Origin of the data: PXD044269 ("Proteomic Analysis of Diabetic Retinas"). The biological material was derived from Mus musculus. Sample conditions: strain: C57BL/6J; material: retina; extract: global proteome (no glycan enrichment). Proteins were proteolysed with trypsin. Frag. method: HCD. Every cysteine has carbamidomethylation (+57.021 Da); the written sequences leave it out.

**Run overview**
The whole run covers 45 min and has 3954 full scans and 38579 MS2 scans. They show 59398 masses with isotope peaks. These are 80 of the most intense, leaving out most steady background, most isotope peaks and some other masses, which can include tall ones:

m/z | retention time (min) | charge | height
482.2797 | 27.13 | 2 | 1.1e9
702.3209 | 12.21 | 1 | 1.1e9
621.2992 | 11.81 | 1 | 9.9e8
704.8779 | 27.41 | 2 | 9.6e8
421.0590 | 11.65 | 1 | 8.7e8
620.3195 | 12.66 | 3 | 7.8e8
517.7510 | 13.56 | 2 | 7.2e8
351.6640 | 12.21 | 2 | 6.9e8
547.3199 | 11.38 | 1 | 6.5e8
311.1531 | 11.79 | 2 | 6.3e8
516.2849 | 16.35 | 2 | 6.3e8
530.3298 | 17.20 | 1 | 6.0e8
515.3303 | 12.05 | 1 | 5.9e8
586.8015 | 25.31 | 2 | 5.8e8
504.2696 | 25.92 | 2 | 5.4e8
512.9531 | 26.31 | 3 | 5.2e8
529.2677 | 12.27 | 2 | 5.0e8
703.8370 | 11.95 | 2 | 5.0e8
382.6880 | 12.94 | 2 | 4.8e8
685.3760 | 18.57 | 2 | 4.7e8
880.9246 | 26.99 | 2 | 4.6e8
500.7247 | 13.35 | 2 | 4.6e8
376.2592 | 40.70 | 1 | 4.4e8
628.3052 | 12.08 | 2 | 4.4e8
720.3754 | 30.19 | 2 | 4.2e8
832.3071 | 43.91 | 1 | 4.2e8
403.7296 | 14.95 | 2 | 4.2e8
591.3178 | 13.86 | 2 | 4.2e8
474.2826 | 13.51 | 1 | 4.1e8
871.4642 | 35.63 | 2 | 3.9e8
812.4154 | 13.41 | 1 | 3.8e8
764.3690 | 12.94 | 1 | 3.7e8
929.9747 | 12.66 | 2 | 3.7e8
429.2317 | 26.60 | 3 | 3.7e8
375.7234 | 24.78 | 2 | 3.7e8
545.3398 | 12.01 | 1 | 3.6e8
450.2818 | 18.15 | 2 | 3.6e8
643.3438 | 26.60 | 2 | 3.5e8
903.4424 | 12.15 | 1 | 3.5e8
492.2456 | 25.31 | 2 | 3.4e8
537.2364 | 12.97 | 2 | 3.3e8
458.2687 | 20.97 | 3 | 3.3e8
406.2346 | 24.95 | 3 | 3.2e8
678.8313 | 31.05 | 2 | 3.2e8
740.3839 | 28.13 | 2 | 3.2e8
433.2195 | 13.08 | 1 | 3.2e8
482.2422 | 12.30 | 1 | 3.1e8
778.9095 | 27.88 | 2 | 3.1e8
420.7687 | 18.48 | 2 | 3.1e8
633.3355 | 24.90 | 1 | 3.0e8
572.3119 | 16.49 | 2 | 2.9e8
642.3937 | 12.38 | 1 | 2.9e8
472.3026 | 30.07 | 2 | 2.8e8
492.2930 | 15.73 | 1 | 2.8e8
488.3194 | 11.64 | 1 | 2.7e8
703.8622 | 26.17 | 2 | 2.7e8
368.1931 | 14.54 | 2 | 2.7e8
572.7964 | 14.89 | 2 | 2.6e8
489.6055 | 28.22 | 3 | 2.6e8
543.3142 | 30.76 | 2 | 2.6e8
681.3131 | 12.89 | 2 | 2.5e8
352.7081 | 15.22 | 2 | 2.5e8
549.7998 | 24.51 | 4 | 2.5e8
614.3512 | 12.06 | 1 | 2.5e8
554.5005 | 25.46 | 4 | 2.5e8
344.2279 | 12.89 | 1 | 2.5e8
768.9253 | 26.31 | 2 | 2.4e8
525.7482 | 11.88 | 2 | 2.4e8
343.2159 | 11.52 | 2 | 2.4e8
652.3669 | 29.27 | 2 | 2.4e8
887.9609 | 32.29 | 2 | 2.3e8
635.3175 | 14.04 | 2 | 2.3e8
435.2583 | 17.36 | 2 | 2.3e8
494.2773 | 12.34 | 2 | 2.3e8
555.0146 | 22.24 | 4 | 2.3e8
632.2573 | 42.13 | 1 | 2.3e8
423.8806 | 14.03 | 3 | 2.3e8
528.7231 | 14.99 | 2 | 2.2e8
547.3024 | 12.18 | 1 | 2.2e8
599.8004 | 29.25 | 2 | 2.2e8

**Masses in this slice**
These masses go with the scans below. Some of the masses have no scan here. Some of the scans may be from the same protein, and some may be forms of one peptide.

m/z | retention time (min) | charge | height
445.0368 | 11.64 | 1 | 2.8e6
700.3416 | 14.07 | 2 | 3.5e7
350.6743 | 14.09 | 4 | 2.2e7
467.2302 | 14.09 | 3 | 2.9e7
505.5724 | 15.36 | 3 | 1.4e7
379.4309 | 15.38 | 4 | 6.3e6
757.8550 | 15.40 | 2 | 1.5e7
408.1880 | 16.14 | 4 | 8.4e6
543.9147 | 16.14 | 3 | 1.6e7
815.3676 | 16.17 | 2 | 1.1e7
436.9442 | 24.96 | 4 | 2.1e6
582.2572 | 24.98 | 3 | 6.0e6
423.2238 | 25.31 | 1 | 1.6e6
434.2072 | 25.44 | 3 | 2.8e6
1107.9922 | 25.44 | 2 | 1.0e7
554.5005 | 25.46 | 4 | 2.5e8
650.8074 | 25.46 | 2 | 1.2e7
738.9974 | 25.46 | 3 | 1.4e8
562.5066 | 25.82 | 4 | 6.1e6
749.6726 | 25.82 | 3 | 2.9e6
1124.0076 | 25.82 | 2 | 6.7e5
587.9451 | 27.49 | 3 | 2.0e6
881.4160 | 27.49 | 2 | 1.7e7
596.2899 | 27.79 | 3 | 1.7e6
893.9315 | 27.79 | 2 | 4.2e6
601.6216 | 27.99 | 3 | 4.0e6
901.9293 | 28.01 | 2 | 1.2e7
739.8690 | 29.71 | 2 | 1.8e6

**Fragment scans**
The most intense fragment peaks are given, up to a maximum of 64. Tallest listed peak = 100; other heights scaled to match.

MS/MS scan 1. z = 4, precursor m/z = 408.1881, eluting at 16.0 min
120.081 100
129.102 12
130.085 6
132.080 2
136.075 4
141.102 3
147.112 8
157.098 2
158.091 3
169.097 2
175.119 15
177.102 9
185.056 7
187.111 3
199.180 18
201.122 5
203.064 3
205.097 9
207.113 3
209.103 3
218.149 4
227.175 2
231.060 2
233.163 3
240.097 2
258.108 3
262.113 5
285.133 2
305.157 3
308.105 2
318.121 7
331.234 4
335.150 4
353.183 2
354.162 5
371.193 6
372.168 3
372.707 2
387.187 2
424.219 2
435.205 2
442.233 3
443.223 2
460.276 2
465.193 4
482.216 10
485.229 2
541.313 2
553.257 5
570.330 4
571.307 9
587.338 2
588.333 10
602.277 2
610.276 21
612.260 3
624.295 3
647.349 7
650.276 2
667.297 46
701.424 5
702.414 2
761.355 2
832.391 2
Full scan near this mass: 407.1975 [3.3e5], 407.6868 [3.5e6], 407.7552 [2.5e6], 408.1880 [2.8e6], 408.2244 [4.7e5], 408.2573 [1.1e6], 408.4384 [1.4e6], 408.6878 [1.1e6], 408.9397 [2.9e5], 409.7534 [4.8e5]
Hits:
- DDVPSFHAHGYQEK, 0.95
Protein: Beta-crystallin B2 (Crybb2, P62696)
Labelled peaks: 120.081: F immonium; 129.102: y(1)-H2O; 130.085: y(1)-NH3; 136.075: Y immonium; 147.112: y(1); 203.064: a(2); 231.060: b(2); 372.168: int(SFH); 387.187: y(3)-NH3; 485.229: y(8)^2+; 602.277: y(10)^2+; 624.295: y(5); 761.355: y(6); 832.391: y(7)

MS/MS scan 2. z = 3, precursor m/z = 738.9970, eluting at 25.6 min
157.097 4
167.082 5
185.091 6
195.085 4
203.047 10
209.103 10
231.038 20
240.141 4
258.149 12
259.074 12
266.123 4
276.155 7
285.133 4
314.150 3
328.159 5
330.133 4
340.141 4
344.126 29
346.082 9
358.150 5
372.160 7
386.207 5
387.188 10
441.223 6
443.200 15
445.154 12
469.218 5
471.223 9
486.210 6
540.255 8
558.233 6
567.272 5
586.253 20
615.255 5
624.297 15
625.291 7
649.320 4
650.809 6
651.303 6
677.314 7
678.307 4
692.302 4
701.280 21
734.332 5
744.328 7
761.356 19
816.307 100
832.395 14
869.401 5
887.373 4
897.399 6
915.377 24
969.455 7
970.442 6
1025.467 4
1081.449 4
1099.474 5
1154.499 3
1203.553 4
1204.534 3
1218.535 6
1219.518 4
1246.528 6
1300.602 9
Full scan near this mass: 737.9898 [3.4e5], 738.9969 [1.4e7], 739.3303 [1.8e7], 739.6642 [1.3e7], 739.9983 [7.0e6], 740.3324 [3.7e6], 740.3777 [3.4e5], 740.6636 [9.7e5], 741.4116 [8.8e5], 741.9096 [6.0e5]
Compared with scan 1, the neutral mass is about 585.25 Da heavier. Recurring here: that scan's y(5), y(6) and y(7). Moved by the same mass: scan 1's b(2) to 816.307 (b(7) here).
Hits:
- M[Oxidation]E[Dehydrated]IVDDDVPSFHAHGYQEK, 0.90
Protein: Beta-crystallin B2 (Crybb2, P62696)
Labelled peaks: 157.097: int(PS-CO); 167.082: int(PS-H2O); 185.091: int(PS); 195.085: int(HG); 209.103: int(HA); 259.074: b(2); 266.123: int(AHG); 276.155: y(2); 285.133: int(FH); 358.150: int(HGY); 372.160: b(3); 386.207: y(3)-H2O; 387.188: y(3)-NH3; 443.200: int(SFHA); 445.154: int(VDDD); 469.218: int(PSFH); 471.223: b(4); 486.210: int(HGYQ); 540.255: int(PSFHA); 567.272: y(4); 586.253: b(5); 624.297: y(5); 650.809: y(11)^2+; 677.314: int(PSFHAH); 692.302: b(12)^2+; 701.280: b(6); 744.328: y(6)-NH3; 761.356: y(6); 816.307: b(7); 832.395: y(7); 915.377: b(8); 969.455: y(8); 970.442: y(17)-NH3^2+; 1025.467: y(18)-H2O^2+; 1081.449: b(10)-H2O; 1203.553: y(10); 1218.535: a(11); 1246.528: b(11); 1300.602: y(11)

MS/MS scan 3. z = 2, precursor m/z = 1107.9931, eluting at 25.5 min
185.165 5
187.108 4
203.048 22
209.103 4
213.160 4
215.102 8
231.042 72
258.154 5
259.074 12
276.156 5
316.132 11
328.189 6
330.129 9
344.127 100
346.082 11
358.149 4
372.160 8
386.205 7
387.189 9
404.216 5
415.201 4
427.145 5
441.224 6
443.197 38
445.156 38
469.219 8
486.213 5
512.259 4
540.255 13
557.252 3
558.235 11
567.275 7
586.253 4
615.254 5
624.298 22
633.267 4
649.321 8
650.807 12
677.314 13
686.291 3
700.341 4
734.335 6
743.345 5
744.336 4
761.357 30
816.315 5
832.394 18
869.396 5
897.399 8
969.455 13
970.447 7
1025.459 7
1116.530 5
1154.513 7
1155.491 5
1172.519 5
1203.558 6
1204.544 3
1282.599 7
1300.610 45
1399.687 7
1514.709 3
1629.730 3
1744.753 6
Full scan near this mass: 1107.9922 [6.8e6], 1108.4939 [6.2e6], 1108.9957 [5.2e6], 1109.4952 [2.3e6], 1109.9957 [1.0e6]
The same neutral mass as scan 2, in a different charge state and at about the same time. Shared peaks include scan 2's y(4), y(5), y(6), y(7), y(8), y(10), y(11) and y(11)^2+.
Hits:
- M[Oxidation]E[Dehydrated]IVDDDVPSFHAHGYQEK, 0.90
Protein: Beta-crystallin B2 (Crybb2, P62696)
Labelled peaks: 259.074: b(2); 276.156: y(2); 328.189: int(IVD); 330.129: int(VDD); 358.149: int(HGY); 372.160: b(3); 386.205: y(3)-H2O; 387.189: y(3)-NH3; 404.216: y(3); 445.156: int(VDDD); 469.219: int(PSFH); 486.213: int(HGYQ); 540.255: int(PSFHA); 567.275: y(4); 586.253: b(5); 624.298: y(5); 650.807: y(11)^2+; 677.314: int(PSFHAH); 700.341: y(12)^2+; 743.345: y(6)-H2O; 744.336: y(6)-NH3; 761.357: y(6); 816.315: b(7); 832.394: y(7); 897.399: b(16)-H2O^2+; 969.455: y(8); 970.447: y(17)-NH3^2+; 1025.459: y(18)-H2O^2+; 1116.530: y(9); 1203.558: y(10); 1282.599: y(11)-H2O; 1300.610: y(11); 1399.687: y(12); 1514.709: y(13); 1629.730: y(14); 1744.753: y(15)

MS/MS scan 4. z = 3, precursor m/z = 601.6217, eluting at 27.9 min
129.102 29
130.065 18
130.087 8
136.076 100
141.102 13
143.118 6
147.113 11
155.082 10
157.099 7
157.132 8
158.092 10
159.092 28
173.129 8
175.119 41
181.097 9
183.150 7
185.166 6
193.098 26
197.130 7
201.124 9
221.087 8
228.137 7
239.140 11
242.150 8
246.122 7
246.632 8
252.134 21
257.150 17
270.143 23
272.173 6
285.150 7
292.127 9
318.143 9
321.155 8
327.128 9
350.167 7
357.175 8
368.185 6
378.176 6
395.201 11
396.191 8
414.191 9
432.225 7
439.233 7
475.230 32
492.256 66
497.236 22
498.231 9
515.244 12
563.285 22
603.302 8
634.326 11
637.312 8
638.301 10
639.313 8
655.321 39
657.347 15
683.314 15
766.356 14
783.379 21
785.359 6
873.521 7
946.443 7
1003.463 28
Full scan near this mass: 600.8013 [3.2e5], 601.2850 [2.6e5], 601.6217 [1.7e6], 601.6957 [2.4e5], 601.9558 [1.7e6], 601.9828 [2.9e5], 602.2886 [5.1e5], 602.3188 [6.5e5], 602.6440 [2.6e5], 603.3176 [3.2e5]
Hits:
- [Acetyl]-VQSGTWVGYQYPGYR, 0.90
Protein: Beta-crystallin B2 (Crybb2, P62696)
Labelled peaks: 136.076: Y immonium; 155.082: int(PG); 158.092: y(1)-NH3; 159.092: W immonium; 175.119: y(1); 242.150: a(2); 246.632: y(4)^2+; 252.134: b(2)-H2O; 270.143: b(2); 292.127: int(YQ); 318.143: int(YPG); 321.155: y(2)-NH3; 357.175: b(3); 378.176: y(3)-NH3; 395.201: y(3); 396.191: b(4)-H2O; 475.230: y(4)-NH3; 492.256: y(4); 497.236: b(5)-H2O; 515.244: b(5); 638.301: y(5)-NH3; 655.321: y(5); 683.314: b(6)-H2O; 766.356: y(6)-NH3; 783.379: y(6); 946.443: y(7); 1003.463: y(8)

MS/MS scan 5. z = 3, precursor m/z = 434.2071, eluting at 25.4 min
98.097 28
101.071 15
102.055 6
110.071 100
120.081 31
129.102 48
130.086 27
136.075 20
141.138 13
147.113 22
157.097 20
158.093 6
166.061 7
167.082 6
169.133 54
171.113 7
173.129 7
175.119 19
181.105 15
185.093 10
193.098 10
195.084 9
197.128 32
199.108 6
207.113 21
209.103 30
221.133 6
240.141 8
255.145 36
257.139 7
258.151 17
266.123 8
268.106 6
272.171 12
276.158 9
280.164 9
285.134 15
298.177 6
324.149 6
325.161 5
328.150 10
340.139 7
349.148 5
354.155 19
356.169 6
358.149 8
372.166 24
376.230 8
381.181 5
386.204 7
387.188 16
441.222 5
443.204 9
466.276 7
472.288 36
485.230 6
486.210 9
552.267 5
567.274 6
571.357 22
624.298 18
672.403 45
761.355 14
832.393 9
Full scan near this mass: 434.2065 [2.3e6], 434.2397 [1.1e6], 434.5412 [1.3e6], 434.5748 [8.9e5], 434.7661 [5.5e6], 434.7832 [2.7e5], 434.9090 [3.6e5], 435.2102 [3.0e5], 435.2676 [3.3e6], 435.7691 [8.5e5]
Relative to scan 1, the neutral mass is about 329.12 Da lighter. Recurring here: that scan's y(1), y(5), y(6), y(7) and y(8)^2+.
Hits:
- PSFHAHGYQEK, 0.99
Protein: Beta-crystallin B2 (Crybb2, P62696)
Labelled peaks: 101.071: Q immonium; 102.055: E immonium; 110.071: H immonium; 120.081: F immonium; 129.102: y(1)-H2O; 130.086: y(1)-NH3; 136.075: Y immonium; 147.113: y(1); 157.097: a(2); 167.082: b(2)-H2O; 185.093: b(2); 266.123: int(AHG); 276.158: y(2); 349.148: int(GYQ); 354.155: int(SFH-H2O); 356.169: int(FHA); 358.149: int(HGY); 372.166: int(SFH); 381.181: y(6)^2+; 386.204: y(3)-H2O; 387.188: y(3)-NH3; 443.204: int(SFHA); 485.230: y(8)^2+; 486.210: int(HGYQ); 567.274: y(4); 624.298: y(5); 761.355: y(6); 832.393: y(7)

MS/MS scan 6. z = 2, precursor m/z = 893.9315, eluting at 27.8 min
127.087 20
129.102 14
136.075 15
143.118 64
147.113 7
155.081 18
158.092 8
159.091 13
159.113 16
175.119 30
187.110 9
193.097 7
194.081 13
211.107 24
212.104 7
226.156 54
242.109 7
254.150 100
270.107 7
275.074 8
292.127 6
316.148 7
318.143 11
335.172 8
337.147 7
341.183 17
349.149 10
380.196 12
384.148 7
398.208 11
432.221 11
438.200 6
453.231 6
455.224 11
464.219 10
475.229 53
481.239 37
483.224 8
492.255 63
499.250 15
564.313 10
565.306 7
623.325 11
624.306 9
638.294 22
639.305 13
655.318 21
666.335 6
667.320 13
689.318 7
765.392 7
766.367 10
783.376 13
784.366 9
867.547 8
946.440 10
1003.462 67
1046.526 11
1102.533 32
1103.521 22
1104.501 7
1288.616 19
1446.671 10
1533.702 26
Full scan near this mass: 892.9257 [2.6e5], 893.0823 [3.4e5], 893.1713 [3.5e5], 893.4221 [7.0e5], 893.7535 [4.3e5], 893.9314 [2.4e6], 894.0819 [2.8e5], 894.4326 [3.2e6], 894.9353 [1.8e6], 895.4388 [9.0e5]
Against scan 4, the neutral mass is about 15.99 Da lighter. The peaks in common include scan 4's y(1), y(4), y(5), y(6), y(7) and y(8). Shifted by that mass: that scan's b(2) to 254.150, b(3) to 341.183, b(5) to 499.250.
Hits:
- [Delta:H(2)C(2)]-VQSGTWVGYQYPGYR, 0.90
Protein: Beta-crystallin B2 (Crybb2, P62696)
Labelled peaks: 127.087: int(PG-CO); 136.075: Y immonium; 155.081: int(PG); 158.092: y(1)-NH3; 159.091: W immonium; 175.119: y(1); 226.156: a(2); 254.150: b(2); 292.127: int(YQ); 318.143: int(YPG); 341.183: b(3); 349.149: int(GYQ); 380.196: b(4)-H2O; 475.229: y(4)-NH3; 481.239: b(5)-H2O; 492.255: y(4); 499.250: b(5); 638.294: y(5)-NH3; 655.318: y(5); 667.320: b(6)-H2O; 783.376: y(6); 946.440: y(7); 1003.462: y(8); 1102.533: y(9); 1288.616: y(10); 1446.671: y(12); 1533.702: y(13)

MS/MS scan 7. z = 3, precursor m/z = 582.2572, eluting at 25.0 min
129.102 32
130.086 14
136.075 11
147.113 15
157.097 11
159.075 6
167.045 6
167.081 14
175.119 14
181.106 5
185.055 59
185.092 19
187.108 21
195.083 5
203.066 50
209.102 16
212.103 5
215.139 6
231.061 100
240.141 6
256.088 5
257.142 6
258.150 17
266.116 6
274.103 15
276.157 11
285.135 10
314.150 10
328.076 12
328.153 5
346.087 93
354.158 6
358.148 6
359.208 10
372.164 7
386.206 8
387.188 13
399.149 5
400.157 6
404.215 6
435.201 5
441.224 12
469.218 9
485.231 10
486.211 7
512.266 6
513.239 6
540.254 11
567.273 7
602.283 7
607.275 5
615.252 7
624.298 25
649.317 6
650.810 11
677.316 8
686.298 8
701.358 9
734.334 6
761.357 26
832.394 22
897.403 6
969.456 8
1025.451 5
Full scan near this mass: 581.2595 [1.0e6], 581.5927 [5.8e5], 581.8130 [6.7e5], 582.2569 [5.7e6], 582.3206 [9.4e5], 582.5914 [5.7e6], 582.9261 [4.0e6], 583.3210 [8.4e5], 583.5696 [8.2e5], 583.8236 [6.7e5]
Compared with scan 1, the neutral mass is about 115.03 Da heavier. Shared peaks include that scan's b(2), y(1), y(5), y(6), y(7), y(8)^2+ and y(10)^2+.
Hits:
- DDDVPSFHAHGYQEK, 0.99
Protein: Beta-crystallin B2 (Crybb2, P62696)
Labelled peaks: 129.102: y(1)-H2O; 130.086: y(1)-NH3; 136.075: Y immonium; 147.113: y(1); 157.097: int(PS-CO); 167.081: int(PS-H2O); 185.092: int(PS); 203.066: a(2); 209.102: int(HA); 231.061: b(2); 257.142: int(FH-CO); 258.150: y(2)-H2O; 276.157: y(2); 285.135: int(FH); 328.076: b(3)-H2O; 346.087: b(3); 354.158: int(SFH-H2O); 372.164: int(SFH); 386.206: y(3)-H2O; 387.188: y(3)-NH3; 404.215: y(3); 469.218: int(PSFH); 485.231: y(8)^2+; 486.211: int(HGYQ); 540.254: int(PSFHA); 567.273: y(4); 602.283: y(10)^2+; 607.275: y(5)-NH3; 624.298: y(5); 650.810: y(11)^2+; 677.316: int(PSFHAH); 761.357: y(6); 832.394: y(7); 969.456: y(8)

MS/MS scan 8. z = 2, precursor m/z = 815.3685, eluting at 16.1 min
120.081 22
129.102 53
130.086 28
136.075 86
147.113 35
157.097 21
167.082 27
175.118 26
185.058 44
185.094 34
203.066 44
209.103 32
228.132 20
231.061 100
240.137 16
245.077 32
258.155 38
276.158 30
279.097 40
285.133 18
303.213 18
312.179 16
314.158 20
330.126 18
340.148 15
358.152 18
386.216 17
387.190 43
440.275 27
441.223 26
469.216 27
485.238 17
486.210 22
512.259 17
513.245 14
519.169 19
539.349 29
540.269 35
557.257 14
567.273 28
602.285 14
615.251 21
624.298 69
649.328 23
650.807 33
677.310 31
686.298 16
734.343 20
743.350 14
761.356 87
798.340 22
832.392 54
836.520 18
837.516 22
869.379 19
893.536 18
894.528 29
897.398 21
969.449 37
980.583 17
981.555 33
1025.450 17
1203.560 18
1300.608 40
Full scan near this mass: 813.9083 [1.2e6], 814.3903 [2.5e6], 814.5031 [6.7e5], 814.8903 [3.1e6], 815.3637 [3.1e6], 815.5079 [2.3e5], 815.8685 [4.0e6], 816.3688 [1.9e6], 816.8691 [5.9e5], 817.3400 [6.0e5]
Same neutral mass as scan 1, in a different charge state and at about the same time. Shared peaks include scan 1's b(2), y(1), y(5), y(6), y(7), y(8)^2+ and y(10)^2+.
Hits:
- DDVPSFHAHGYQEK, 0.99
Protein: Beta-crystallin B2 (Crybb2, P62696)
Labelled peaks: 120.081: F immonium; 129.102: y(1)-H2O; 130.086: y(1)-NH3; 136.075: Y immonium; 147.113: y(1); 203.066: a(2); 209.103: int(HA); 231.061: b(2); 276.158: y(2); 285.133: int(FH); 330.126: b(3); 358.152: int(HGY); 387.190: y(3)-NH3; 469.216: int(PSFH); 485.238: y(8)^2+; 486.210: int(HGYQ); 567.273: y(4); 602.285: y(10)^2+; 624.298: y(5); 650.807: y(11)^2+; 743.350: y(6)-H2O; 761.356: y(6); 798.340: b(7); 832.392: y(7); 869.379: b(8); 969.449: y(8); 1203.560: y(10); 1300.608: y(11)

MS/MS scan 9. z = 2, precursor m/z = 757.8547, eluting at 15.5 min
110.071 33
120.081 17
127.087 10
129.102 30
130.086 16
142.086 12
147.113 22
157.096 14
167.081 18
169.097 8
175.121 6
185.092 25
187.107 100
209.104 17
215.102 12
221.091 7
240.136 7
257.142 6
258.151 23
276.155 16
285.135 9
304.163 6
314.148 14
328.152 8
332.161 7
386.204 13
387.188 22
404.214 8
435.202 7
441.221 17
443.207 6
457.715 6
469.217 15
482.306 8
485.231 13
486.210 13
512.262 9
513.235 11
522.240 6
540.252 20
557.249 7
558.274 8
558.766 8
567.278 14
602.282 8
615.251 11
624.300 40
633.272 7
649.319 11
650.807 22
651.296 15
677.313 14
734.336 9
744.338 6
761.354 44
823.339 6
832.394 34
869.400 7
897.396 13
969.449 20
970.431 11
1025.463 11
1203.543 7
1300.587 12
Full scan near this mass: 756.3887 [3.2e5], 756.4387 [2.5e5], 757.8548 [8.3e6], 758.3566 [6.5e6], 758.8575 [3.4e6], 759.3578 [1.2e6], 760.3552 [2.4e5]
Against scan 8, this peptide measures about 115.03 Da lighter. Recurring here: that scan's y(5), y(6), y(7), y(8), y(8)^2+, y(10), y(10)^2+ and y(11)^2+. Shifted by that mass: that scan's b(3) to 215.102 (b(2) here).
Hits:
- DVPSFHAHGYQEK, 0.99
Protein: Beta-crystallin B2 (Crybb2, P62696)
Labelled peaks: 110.071: H immonium; 120.081: F immonium; 129.102: y(1)-H2O; 130.086: y(1)-NH3; 147.113: y(1); 157.096: int(PS-CO); 167.081: int(PS-H2O); 185.092: int(PS); 187.107: a(2); 209.104: int(HA); 215.102: b(2); 221.091: int(GY); 257.142: int(FH-CO); 276.155: y(2); 285.135: int(FH); 314.148: int(PSF-H2O); 332.161: int(PSF); 386.204: y(3)-H2O; 387.188: y(3)-NH3; 404.214: y(3); 469.217: int(PSFH); 485.231: y(8)^2+; 486.210: int(HGYQ); 540.252: int(PSFHA); 558.766: y(9)^2+; 567.278: y(4); 602.282: y(10)^2+; 624.300: y(5); 650.807: y(11)^2+; 677.313: int(PSFHAH); 744.338: y(6)-NH3; 761.354: y(6); 832.394: y(7); 969.449: y(8); 1203.543: y(10)

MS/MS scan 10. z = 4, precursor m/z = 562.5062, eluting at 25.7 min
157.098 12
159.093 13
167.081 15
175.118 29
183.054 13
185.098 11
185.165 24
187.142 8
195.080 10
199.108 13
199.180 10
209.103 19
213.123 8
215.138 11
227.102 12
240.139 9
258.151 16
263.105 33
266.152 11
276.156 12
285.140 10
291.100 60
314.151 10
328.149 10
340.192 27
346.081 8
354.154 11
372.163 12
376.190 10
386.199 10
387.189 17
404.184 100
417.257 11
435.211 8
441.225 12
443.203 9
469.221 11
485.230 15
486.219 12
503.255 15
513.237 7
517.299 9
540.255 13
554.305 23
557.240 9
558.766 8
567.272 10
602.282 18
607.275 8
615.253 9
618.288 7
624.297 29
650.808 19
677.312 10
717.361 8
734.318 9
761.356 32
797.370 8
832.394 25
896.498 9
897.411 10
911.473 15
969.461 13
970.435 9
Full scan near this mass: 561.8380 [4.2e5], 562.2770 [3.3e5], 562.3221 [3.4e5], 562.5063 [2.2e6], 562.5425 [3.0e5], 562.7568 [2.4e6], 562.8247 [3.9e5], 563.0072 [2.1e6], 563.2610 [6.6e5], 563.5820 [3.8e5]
Compared with scan 3, the neutral mass is about 32.02 Da heavier. Recurring here: scan 3's y(2), y(4), y(5), y(6), y(7), y(8) and y(11)^2+. Shifted by that mass: scan 3's b(2) to 291.100, b(3) to 404.184, b(5) to 618.288.
Hits:
- M[Oxidation]E[Methyl]IVDDDVPSFHAHGYQEK, 0.90
Protein: Beta-crystallin B2 (Crybb2, P62696)
Labelled peaks: 209.103: int(HA); 227.102: b(2)-CH4SO; 263.105: a(2); 276.156: y(2); 291.100: b(2); 376.190: a(3); 386.199: y(3)-H2O; 387.189: y(3)-NH3; 404.184: b(3); 443.203: int(SFHA); 469.221: int(PSFH); 485.230: y(8)^2+; 503.255: b(4); 540.255: int(PSFHA); 558.766: y(9)^2+; 567.272: y(4); 602.282: y(10)^2+; 607.275: y(5)-NH3; 618.288: b(5); 624.297: y(5); 650.808: y(11)^2+; 677.312: int(PSFHAH); 761.356: y(6); 832.394: y(7); 969.461: y(8); 970.435: y(17)-NH3^2+

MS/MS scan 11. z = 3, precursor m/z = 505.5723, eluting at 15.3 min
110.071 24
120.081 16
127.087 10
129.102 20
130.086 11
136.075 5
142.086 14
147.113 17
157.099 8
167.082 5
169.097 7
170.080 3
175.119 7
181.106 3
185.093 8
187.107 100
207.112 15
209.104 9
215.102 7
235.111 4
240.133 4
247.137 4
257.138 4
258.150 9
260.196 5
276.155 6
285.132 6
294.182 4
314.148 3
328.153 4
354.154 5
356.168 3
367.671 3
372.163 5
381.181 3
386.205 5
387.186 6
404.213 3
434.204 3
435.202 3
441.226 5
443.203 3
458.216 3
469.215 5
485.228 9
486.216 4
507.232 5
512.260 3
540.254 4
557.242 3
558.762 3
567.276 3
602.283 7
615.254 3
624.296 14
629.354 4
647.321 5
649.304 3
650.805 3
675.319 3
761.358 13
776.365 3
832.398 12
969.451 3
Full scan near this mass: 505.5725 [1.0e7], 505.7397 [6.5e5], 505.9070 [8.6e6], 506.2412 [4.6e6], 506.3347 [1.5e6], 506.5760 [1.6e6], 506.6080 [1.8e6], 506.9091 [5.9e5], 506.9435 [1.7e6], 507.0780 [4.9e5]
The same neutral mass as scan 9, in a different charge state and at about the same time. Recurring here: scan 9's y(5), y(6), y(7), y(8), y(8)^2+, y(9)^2+, y(10)^2+ and y(11)^2+.
Hits:
- DVPSFHAHGYQEK, 0.99
Protein: Beta-crystallin B2 (Crybb2, P62696)
Labelled peaks: 110.071: H immonium; 120.081: F immonium; 129.102: y(1)-H2O; 130.086: y(1)-NH3; 136.075: Y immonium; 147.113: y(1); 167.082: int(PS-H2O); 185.093: int(PS); 187.107: a(2); 209.104: int(HA); 215.102: b(2); 257.138: int(FH-CO); 276.155: y(2); 285.132: int(FH); 354.154: int(SFH-H2O); 356.168: int(FHA); 372.163: int(SFH); 381.181: y(6)^2+; 386.205: y(3)-H2O; 387.186: y(3)-NH3; 404.213: y(3); 434.204: y(11)^3+; 443.203: int(SFHA); 469.215: int(PSFH); 485.228: y(8)^2+; 540.254: int(PSFHA); 558.762: y(9)^2+; 567.276: y(4); 602.283: y(10)^2+; 624.296: y(5); 650.805: y(11)^2+; 761.358: y(6); 832.398: y(7); 969.451: y(8)

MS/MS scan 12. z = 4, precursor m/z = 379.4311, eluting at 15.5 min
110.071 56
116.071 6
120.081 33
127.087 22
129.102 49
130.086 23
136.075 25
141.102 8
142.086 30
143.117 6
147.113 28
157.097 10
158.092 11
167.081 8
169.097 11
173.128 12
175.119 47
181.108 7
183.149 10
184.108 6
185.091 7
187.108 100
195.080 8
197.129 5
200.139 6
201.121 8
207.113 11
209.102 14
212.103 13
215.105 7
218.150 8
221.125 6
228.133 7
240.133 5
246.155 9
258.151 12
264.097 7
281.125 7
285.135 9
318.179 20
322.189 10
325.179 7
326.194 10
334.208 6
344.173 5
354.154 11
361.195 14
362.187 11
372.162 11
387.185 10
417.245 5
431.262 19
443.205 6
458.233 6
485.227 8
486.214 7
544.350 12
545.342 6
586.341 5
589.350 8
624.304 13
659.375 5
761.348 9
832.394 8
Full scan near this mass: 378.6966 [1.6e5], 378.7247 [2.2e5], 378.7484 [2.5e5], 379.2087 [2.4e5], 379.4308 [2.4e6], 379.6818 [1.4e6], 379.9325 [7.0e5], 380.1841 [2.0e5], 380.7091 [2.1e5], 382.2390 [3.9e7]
The same neutral mass as scan 11, at another charge and at about the same time. The peaks in common include scan 11's b(2), y(1), y(5), y(6), y(7) and y(8)^2+.
Hits:
- DVPSFHAHGYQEK, 0.90
Protein: Beta-crystallin B2 (Crybb2, P62696)
Labelled peaks: 110.071: H immonium; 120.081: F immonium; 129.102: y(1)-H2O; 130.086: y(1)-NH3; 136.075: Y immonium; 147.113: y(1); 187.108: a(2); 215.105: b(2); 387.185: y(3)-NH3; 443.205: int(SFHA); 485.227: y(8)^2+; 624.304: y(5); 761.348: y(6); 832.394: y(7)

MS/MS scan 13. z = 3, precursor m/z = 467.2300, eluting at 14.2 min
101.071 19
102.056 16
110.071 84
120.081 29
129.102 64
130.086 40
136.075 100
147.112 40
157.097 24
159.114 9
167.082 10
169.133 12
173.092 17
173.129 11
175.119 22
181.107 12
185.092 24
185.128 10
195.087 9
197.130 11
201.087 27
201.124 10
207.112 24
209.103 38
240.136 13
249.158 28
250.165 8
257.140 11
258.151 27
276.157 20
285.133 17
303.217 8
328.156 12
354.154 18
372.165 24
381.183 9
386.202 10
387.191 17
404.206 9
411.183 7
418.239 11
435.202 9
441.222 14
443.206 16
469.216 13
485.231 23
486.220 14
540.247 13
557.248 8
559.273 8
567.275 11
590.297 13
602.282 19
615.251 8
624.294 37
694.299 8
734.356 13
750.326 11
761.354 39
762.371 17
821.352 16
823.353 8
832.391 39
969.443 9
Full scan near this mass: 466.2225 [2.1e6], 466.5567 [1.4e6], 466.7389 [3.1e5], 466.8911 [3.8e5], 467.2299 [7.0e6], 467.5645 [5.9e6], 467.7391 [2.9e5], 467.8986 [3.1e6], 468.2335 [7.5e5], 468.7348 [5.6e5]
Compared with scan 5, the neutral mass is about 99.07 Da heavier. The peaks in common include scan 5's y(1), y(2), y(4), y(5), y(6), y(6)^2+, y(7) and y(8)^2+.
Hits:
- VPSFHAHGYQEK, 0.99
Protein: Beta-crystallin B2 (Crybb2, P62696)
Labelled peaks: 101.071: Q immonium; 102.056: E immonium; 110.071: H immonium; 120.081: F immonium; 129.102: y(1)-H2O; 130.086: y(1)-NH3; 136.075: Y immonium; 147.112: y(1); 157.097: int(PS-CO); 167.082: int(PS-H2O); 169.133: a(2); 181.107: int(HA-CO); 185.092: int(PS); 195.087: int(HG); 197.130: b(2); 209.103: int(HA); 257.140: int(FH-CO); 276.157: y(2); 285.133: int(FH); 354.154: int(SFH-H2O); 372.165: int(SFH); 381.183: y(6)^2+; 386.202: y(3)-H2O; 387.191: y(3)-NH3; 404.206: y(3); 469.216: int(PSFH); 485.231: y(8)^2+; 567.275: y(4); 602.282: y(10)^2+; 624.294: y(5); 761.354: y(6); 832.391: y(7); 969.443: y(8)

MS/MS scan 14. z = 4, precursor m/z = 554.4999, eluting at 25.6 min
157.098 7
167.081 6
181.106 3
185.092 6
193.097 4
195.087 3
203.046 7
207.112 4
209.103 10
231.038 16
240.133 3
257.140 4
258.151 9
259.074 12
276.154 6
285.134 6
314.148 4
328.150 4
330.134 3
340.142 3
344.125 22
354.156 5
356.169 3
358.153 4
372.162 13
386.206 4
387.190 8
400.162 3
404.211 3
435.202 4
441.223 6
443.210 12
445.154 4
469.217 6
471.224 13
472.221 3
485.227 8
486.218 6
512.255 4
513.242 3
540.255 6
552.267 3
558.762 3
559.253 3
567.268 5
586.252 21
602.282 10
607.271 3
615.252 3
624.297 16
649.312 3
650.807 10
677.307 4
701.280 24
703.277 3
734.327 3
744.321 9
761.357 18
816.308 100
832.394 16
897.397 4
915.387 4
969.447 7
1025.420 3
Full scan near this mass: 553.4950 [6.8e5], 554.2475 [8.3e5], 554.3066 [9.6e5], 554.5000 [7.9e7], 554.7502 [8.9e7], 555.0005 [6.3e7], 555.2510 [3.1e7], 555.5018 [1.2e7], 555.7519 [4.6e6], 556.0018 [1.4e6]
Same neutral mass as scan 3, in a different charge state and at about the same time. The peaks in common include that scan's y(2), y(3), y(4), y(5), y(6), y(7), y(8) and y(11)^2+.
Hits:
- M[Oxidation]E[Dehydrated]IVDDDVPSFHAHGYQEK, 0.90
Protein: Beta-crystallin B2 (Crybb2, P62696)
Labelled peaks: 157.098: int(PS-CO); 167.081: int(PS-H2O); 181.106: int(HA-CO); 185.092: int(PS); 195.087: int(HG); 209.103: int(HA); 257.140: int(FH-CO); 259.074: b(2); 276.154: y(2); 285.134: int(FH); 356.169: int(FHA); 358.153: int(HGY); 372.162: b(3); 386.206: y(3)-H2O; 387.190: y(3)-NH3; 404.211: y(3); 443.210: int(IVDD); 445.154: int(VDDD); 469.217: int(PSFH); 471.224: b(4); 485.227: y(8)^2+; 540.255: int(PSFHA); 558.762: y(9)^2+; 567.268: y(4); 586.252: b(5); 602.282: y(10)^2+; 607.271: y(5)-NH3; 624.297: y(5); 650.807: y(11)^2+; 701.280: b(6); 744.321: y(6)-NH3; 761.357: y(6); 816.308: b(7); 832.394: y(7); 897.397: b(16)-H2O^2+; 915.387: b(8); 969.447: y(8)

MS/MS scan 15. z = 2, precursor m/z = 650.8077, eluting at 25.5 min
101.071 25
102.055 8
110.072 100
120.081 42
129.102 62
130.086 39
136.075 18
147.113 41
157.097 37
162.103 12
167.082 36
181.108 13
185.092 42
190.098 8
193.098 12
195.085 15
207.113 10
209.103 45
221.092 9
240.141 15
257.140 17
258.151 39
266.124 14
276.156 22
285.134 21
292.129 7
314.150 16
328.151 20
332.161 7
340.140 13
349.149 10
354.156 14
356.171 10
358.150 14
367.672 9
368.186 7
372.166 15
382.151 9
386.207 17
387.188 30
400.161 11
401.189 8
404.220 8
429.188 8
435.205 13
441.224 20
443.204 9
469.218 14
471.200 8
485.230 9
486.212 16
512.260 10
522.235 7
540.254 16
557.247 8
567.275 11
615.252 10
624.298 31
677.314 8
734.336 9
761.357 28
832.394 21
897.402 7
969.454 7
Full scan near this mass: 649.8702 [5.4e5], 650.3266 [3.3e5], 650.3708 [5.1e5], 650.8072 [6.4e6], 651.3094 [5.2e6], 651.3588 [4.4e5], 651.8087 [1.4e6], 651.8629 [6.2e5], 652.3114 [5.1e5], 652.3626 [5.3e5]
Same neutral mass as scan 5, in a different charge state and at about the same time. The peaks in common include scan 5's b(2), y(1), y(2), y(4), y(5), y(6), y(7) and y(8)^2+.
Hits:
- PSFHAHGYQEK, 0.99
Protein: Beta-crystallin B2 (Crybb2, P62696)
Labelled peaks: 101.071: Q immonium; 102.055: E immonium; 110.072: H immonium; 120.081: F immonium; 129.102: y(1)-H2O; 130.086: y(1)-NH3; 136.075: Y immonium; 147.113: y(1); 157.097: a(2); 167.082: b(2)-H2O; 181.108: int(HA-CO); 185.092: b(2); 193.098: int(GY-CO); 195.085: int(HG); 209.103: int(HA); 221.092: int(GY); 257.140: int(FH-CO); 266.124: int(AHG); 276.156: y(2); 285.134: int(FH); 292.129: int(YQ); 314.150: b(3)-H2O; 332.161: b(3); 349.149: int(GYQ); 354.156: int(SFH-H2O); 356.171: int(FHA); 358.150: int(HGY); 367.672: b(7)^2+; 372.166: int(SFH); 386.207: y(3)-H2O; 387.188: y(3)-NH3; 429.188: int(AHGY); 441.224: a(4); 443.204: int(SFHA); 469.218: b(4); 485.230: y(8)^2+; 486.212: int(HGYQ); 512.260: a(5); 540.254: b(5); 567.275: y(4); 624.298: y(5); 677.314: b(6); 734.336: b(7); 761.357: y(6); 832.394: y(7); 897.402: b(8); 969.454: y(8)

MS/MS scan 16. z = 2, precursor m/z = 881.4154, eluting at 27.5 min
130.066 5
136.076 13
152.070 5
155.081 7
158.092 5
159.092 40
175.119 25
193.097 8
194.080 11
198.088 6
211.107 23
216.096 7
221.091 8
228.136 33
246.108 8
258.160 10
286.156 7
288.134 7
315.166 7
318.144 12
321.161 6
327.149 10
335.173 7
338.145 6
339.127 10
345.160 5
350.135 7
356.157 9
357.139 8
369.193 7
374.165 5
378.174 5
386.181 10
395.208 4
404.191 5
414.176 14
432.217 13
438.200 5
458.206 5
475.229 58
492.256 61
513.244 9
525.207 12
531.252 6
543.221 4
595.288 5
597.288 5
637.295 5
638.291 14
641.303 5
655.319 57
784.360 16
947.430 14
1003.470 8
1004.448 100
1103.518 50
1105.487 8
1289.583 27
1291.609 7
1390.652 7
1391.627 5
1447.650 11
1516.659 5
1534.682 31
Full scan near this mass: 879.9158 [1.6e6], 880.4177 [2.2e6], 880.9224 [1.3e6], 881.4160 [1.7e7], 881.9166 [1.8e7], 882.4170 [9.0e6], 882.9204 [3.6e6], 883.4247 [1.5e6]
Compared with scan 6, the neutral mass is about 25.03 Da lighter. Shared peaks include that scan's y(1), y(4) and y(5).
Hits:
- VQSGTWVGYQ[Deamidated]YPGYR, 0.99
Protein: Beta-crystallin B2 (Crybb2, P62696)
Labelled peaks: 136.076: Y immonium; 155.081: int(PG); 158.092: y(1)-NH3; 159.092: W immonium; 175.119: y(1); 193.097: int(GY-CO); 198.088: int(QS-H2O); 211.107: b(2)-NH3; 216.096: int(QS); 221.091: int(GY); 228.136: b(2); 246.108: int(SGT); 258.160: int(WV-CO); 286.156: int(WV); 288.134: int(TW); 315.166: b(3); 318.144: int(YPG); 321.161: y(2)-NH3; 350.135: int(GYQ[Deamidated]); 374.165: int(QSGT); 378.174: y(3)-NH3; 395.208: y(3); 475.229: y(4)-NH3; 492.256: y(4); 638.291: y(5)-NH3; 641.303: b(6)-H2O; 655.319: y(5); 784.360: y(6); 947.430: y(7); 1004.448: y(8); 1103.518: y(9); 1289.583: y(10); 1390.652: y(11); 1447.650: y(12); 1516.659: y(13)-H2O; 1534.682: y(13)

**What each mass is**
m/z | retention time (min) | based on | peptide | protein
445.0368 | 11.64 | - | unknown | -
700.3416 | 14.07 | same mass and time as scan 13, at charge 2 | VPSFHAHGYQEK | Crybb2
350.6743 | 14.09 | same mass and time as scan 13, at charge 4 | VPSFHAHGYQEK | Crybb2
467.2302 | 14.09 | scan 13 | VPSFHAHGYQEK | Crybb2
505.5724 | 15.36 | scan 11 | DVPSFHAHGYQEK | Crybb2
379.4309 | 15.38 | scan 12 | DVPSFHAHGYQEK | Crybb2
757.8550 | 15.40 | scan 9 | DVPSFHAHGYQEK | Crybb2
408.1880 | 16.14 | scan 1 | DDVPSFHAHGYQEK | Crybb2
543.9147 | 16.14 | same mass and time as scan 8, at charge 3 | DDVPSFHAHGYQEK | Crybb2
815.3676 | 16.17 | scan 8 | DDVPSFHAHGYQEK | Crybb2
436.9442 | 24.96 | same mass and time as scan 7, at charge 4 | DDDVPSFHAHGYQEK | Crybb2
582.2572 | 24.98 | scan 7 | DDDVPSFHAHGYQEK | Crybb2
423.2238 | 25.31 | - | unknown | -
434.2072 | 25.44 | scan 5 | PSFHAHGYQEK | Crybb2
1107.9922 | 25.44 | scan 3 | M[Oxidation]E[Dehydrated]IVDDDVPSFHAHGYQEK | Crybb2
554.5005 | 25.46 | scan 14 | M[Oxidation]E[Dehydrated]IVDDDVPSFHAHGYQEK | Crybb2
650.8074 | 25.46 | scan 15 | PSFHAHGYQEK | Crybb2
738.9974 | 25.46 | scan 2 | M[Oxidation]E[Dehydrated]IVDDDVPSFHAHGYQEK | Crybb2
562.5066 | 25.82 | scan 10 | M[Oxidation]E[Methyl]IVDDDVPSFHAHGYQEK | Crybb2
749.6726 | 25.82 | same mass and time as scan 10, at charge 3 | M[Oxidation]E[Methyl]IVDDDVPSFHAHGYQEK | Crybb2
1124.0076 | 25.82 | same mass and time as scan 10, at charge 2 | M[Oxidation]E[Methyl]IVDDDVPSFHAHGYQEK | Crybb2
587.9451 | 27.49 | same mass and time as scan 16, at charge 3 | VQSGTWVGYQ[Deamidated]YPGYR | Crybb2
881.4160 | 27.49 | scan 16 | VQSGTWVGYQ[Deamidated]YPGYR | Crybb2
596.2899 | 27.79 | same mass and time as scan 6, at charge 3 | [Delta:H(2)C(2)]-VQSGTWVGYQYPGYR | Crybb2
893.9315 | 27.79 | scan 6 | [Delta:H(2)C(2)]-VQSGTWVGYQYPGYR | Crybb2
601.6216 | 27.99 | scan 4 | [Acetyl]-VQSGTWVGYQYPGYR | Crybb2
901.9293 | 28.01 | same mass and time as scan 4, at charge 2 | [Acetyl]-VQSGTWVGYQYPGYR | Crybb2
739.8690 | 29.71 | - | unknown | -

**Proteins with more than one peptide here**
- Scans 1, 2, 3, 4, 5, 6, 7, 8, 9, 10, 11, 12, 13, 14, 15 and 16: 7 peptides of Beta-crystallin B2 (Crybb2, P62696). These scans cover residues 122-140 and 146-160 of its 205 residues.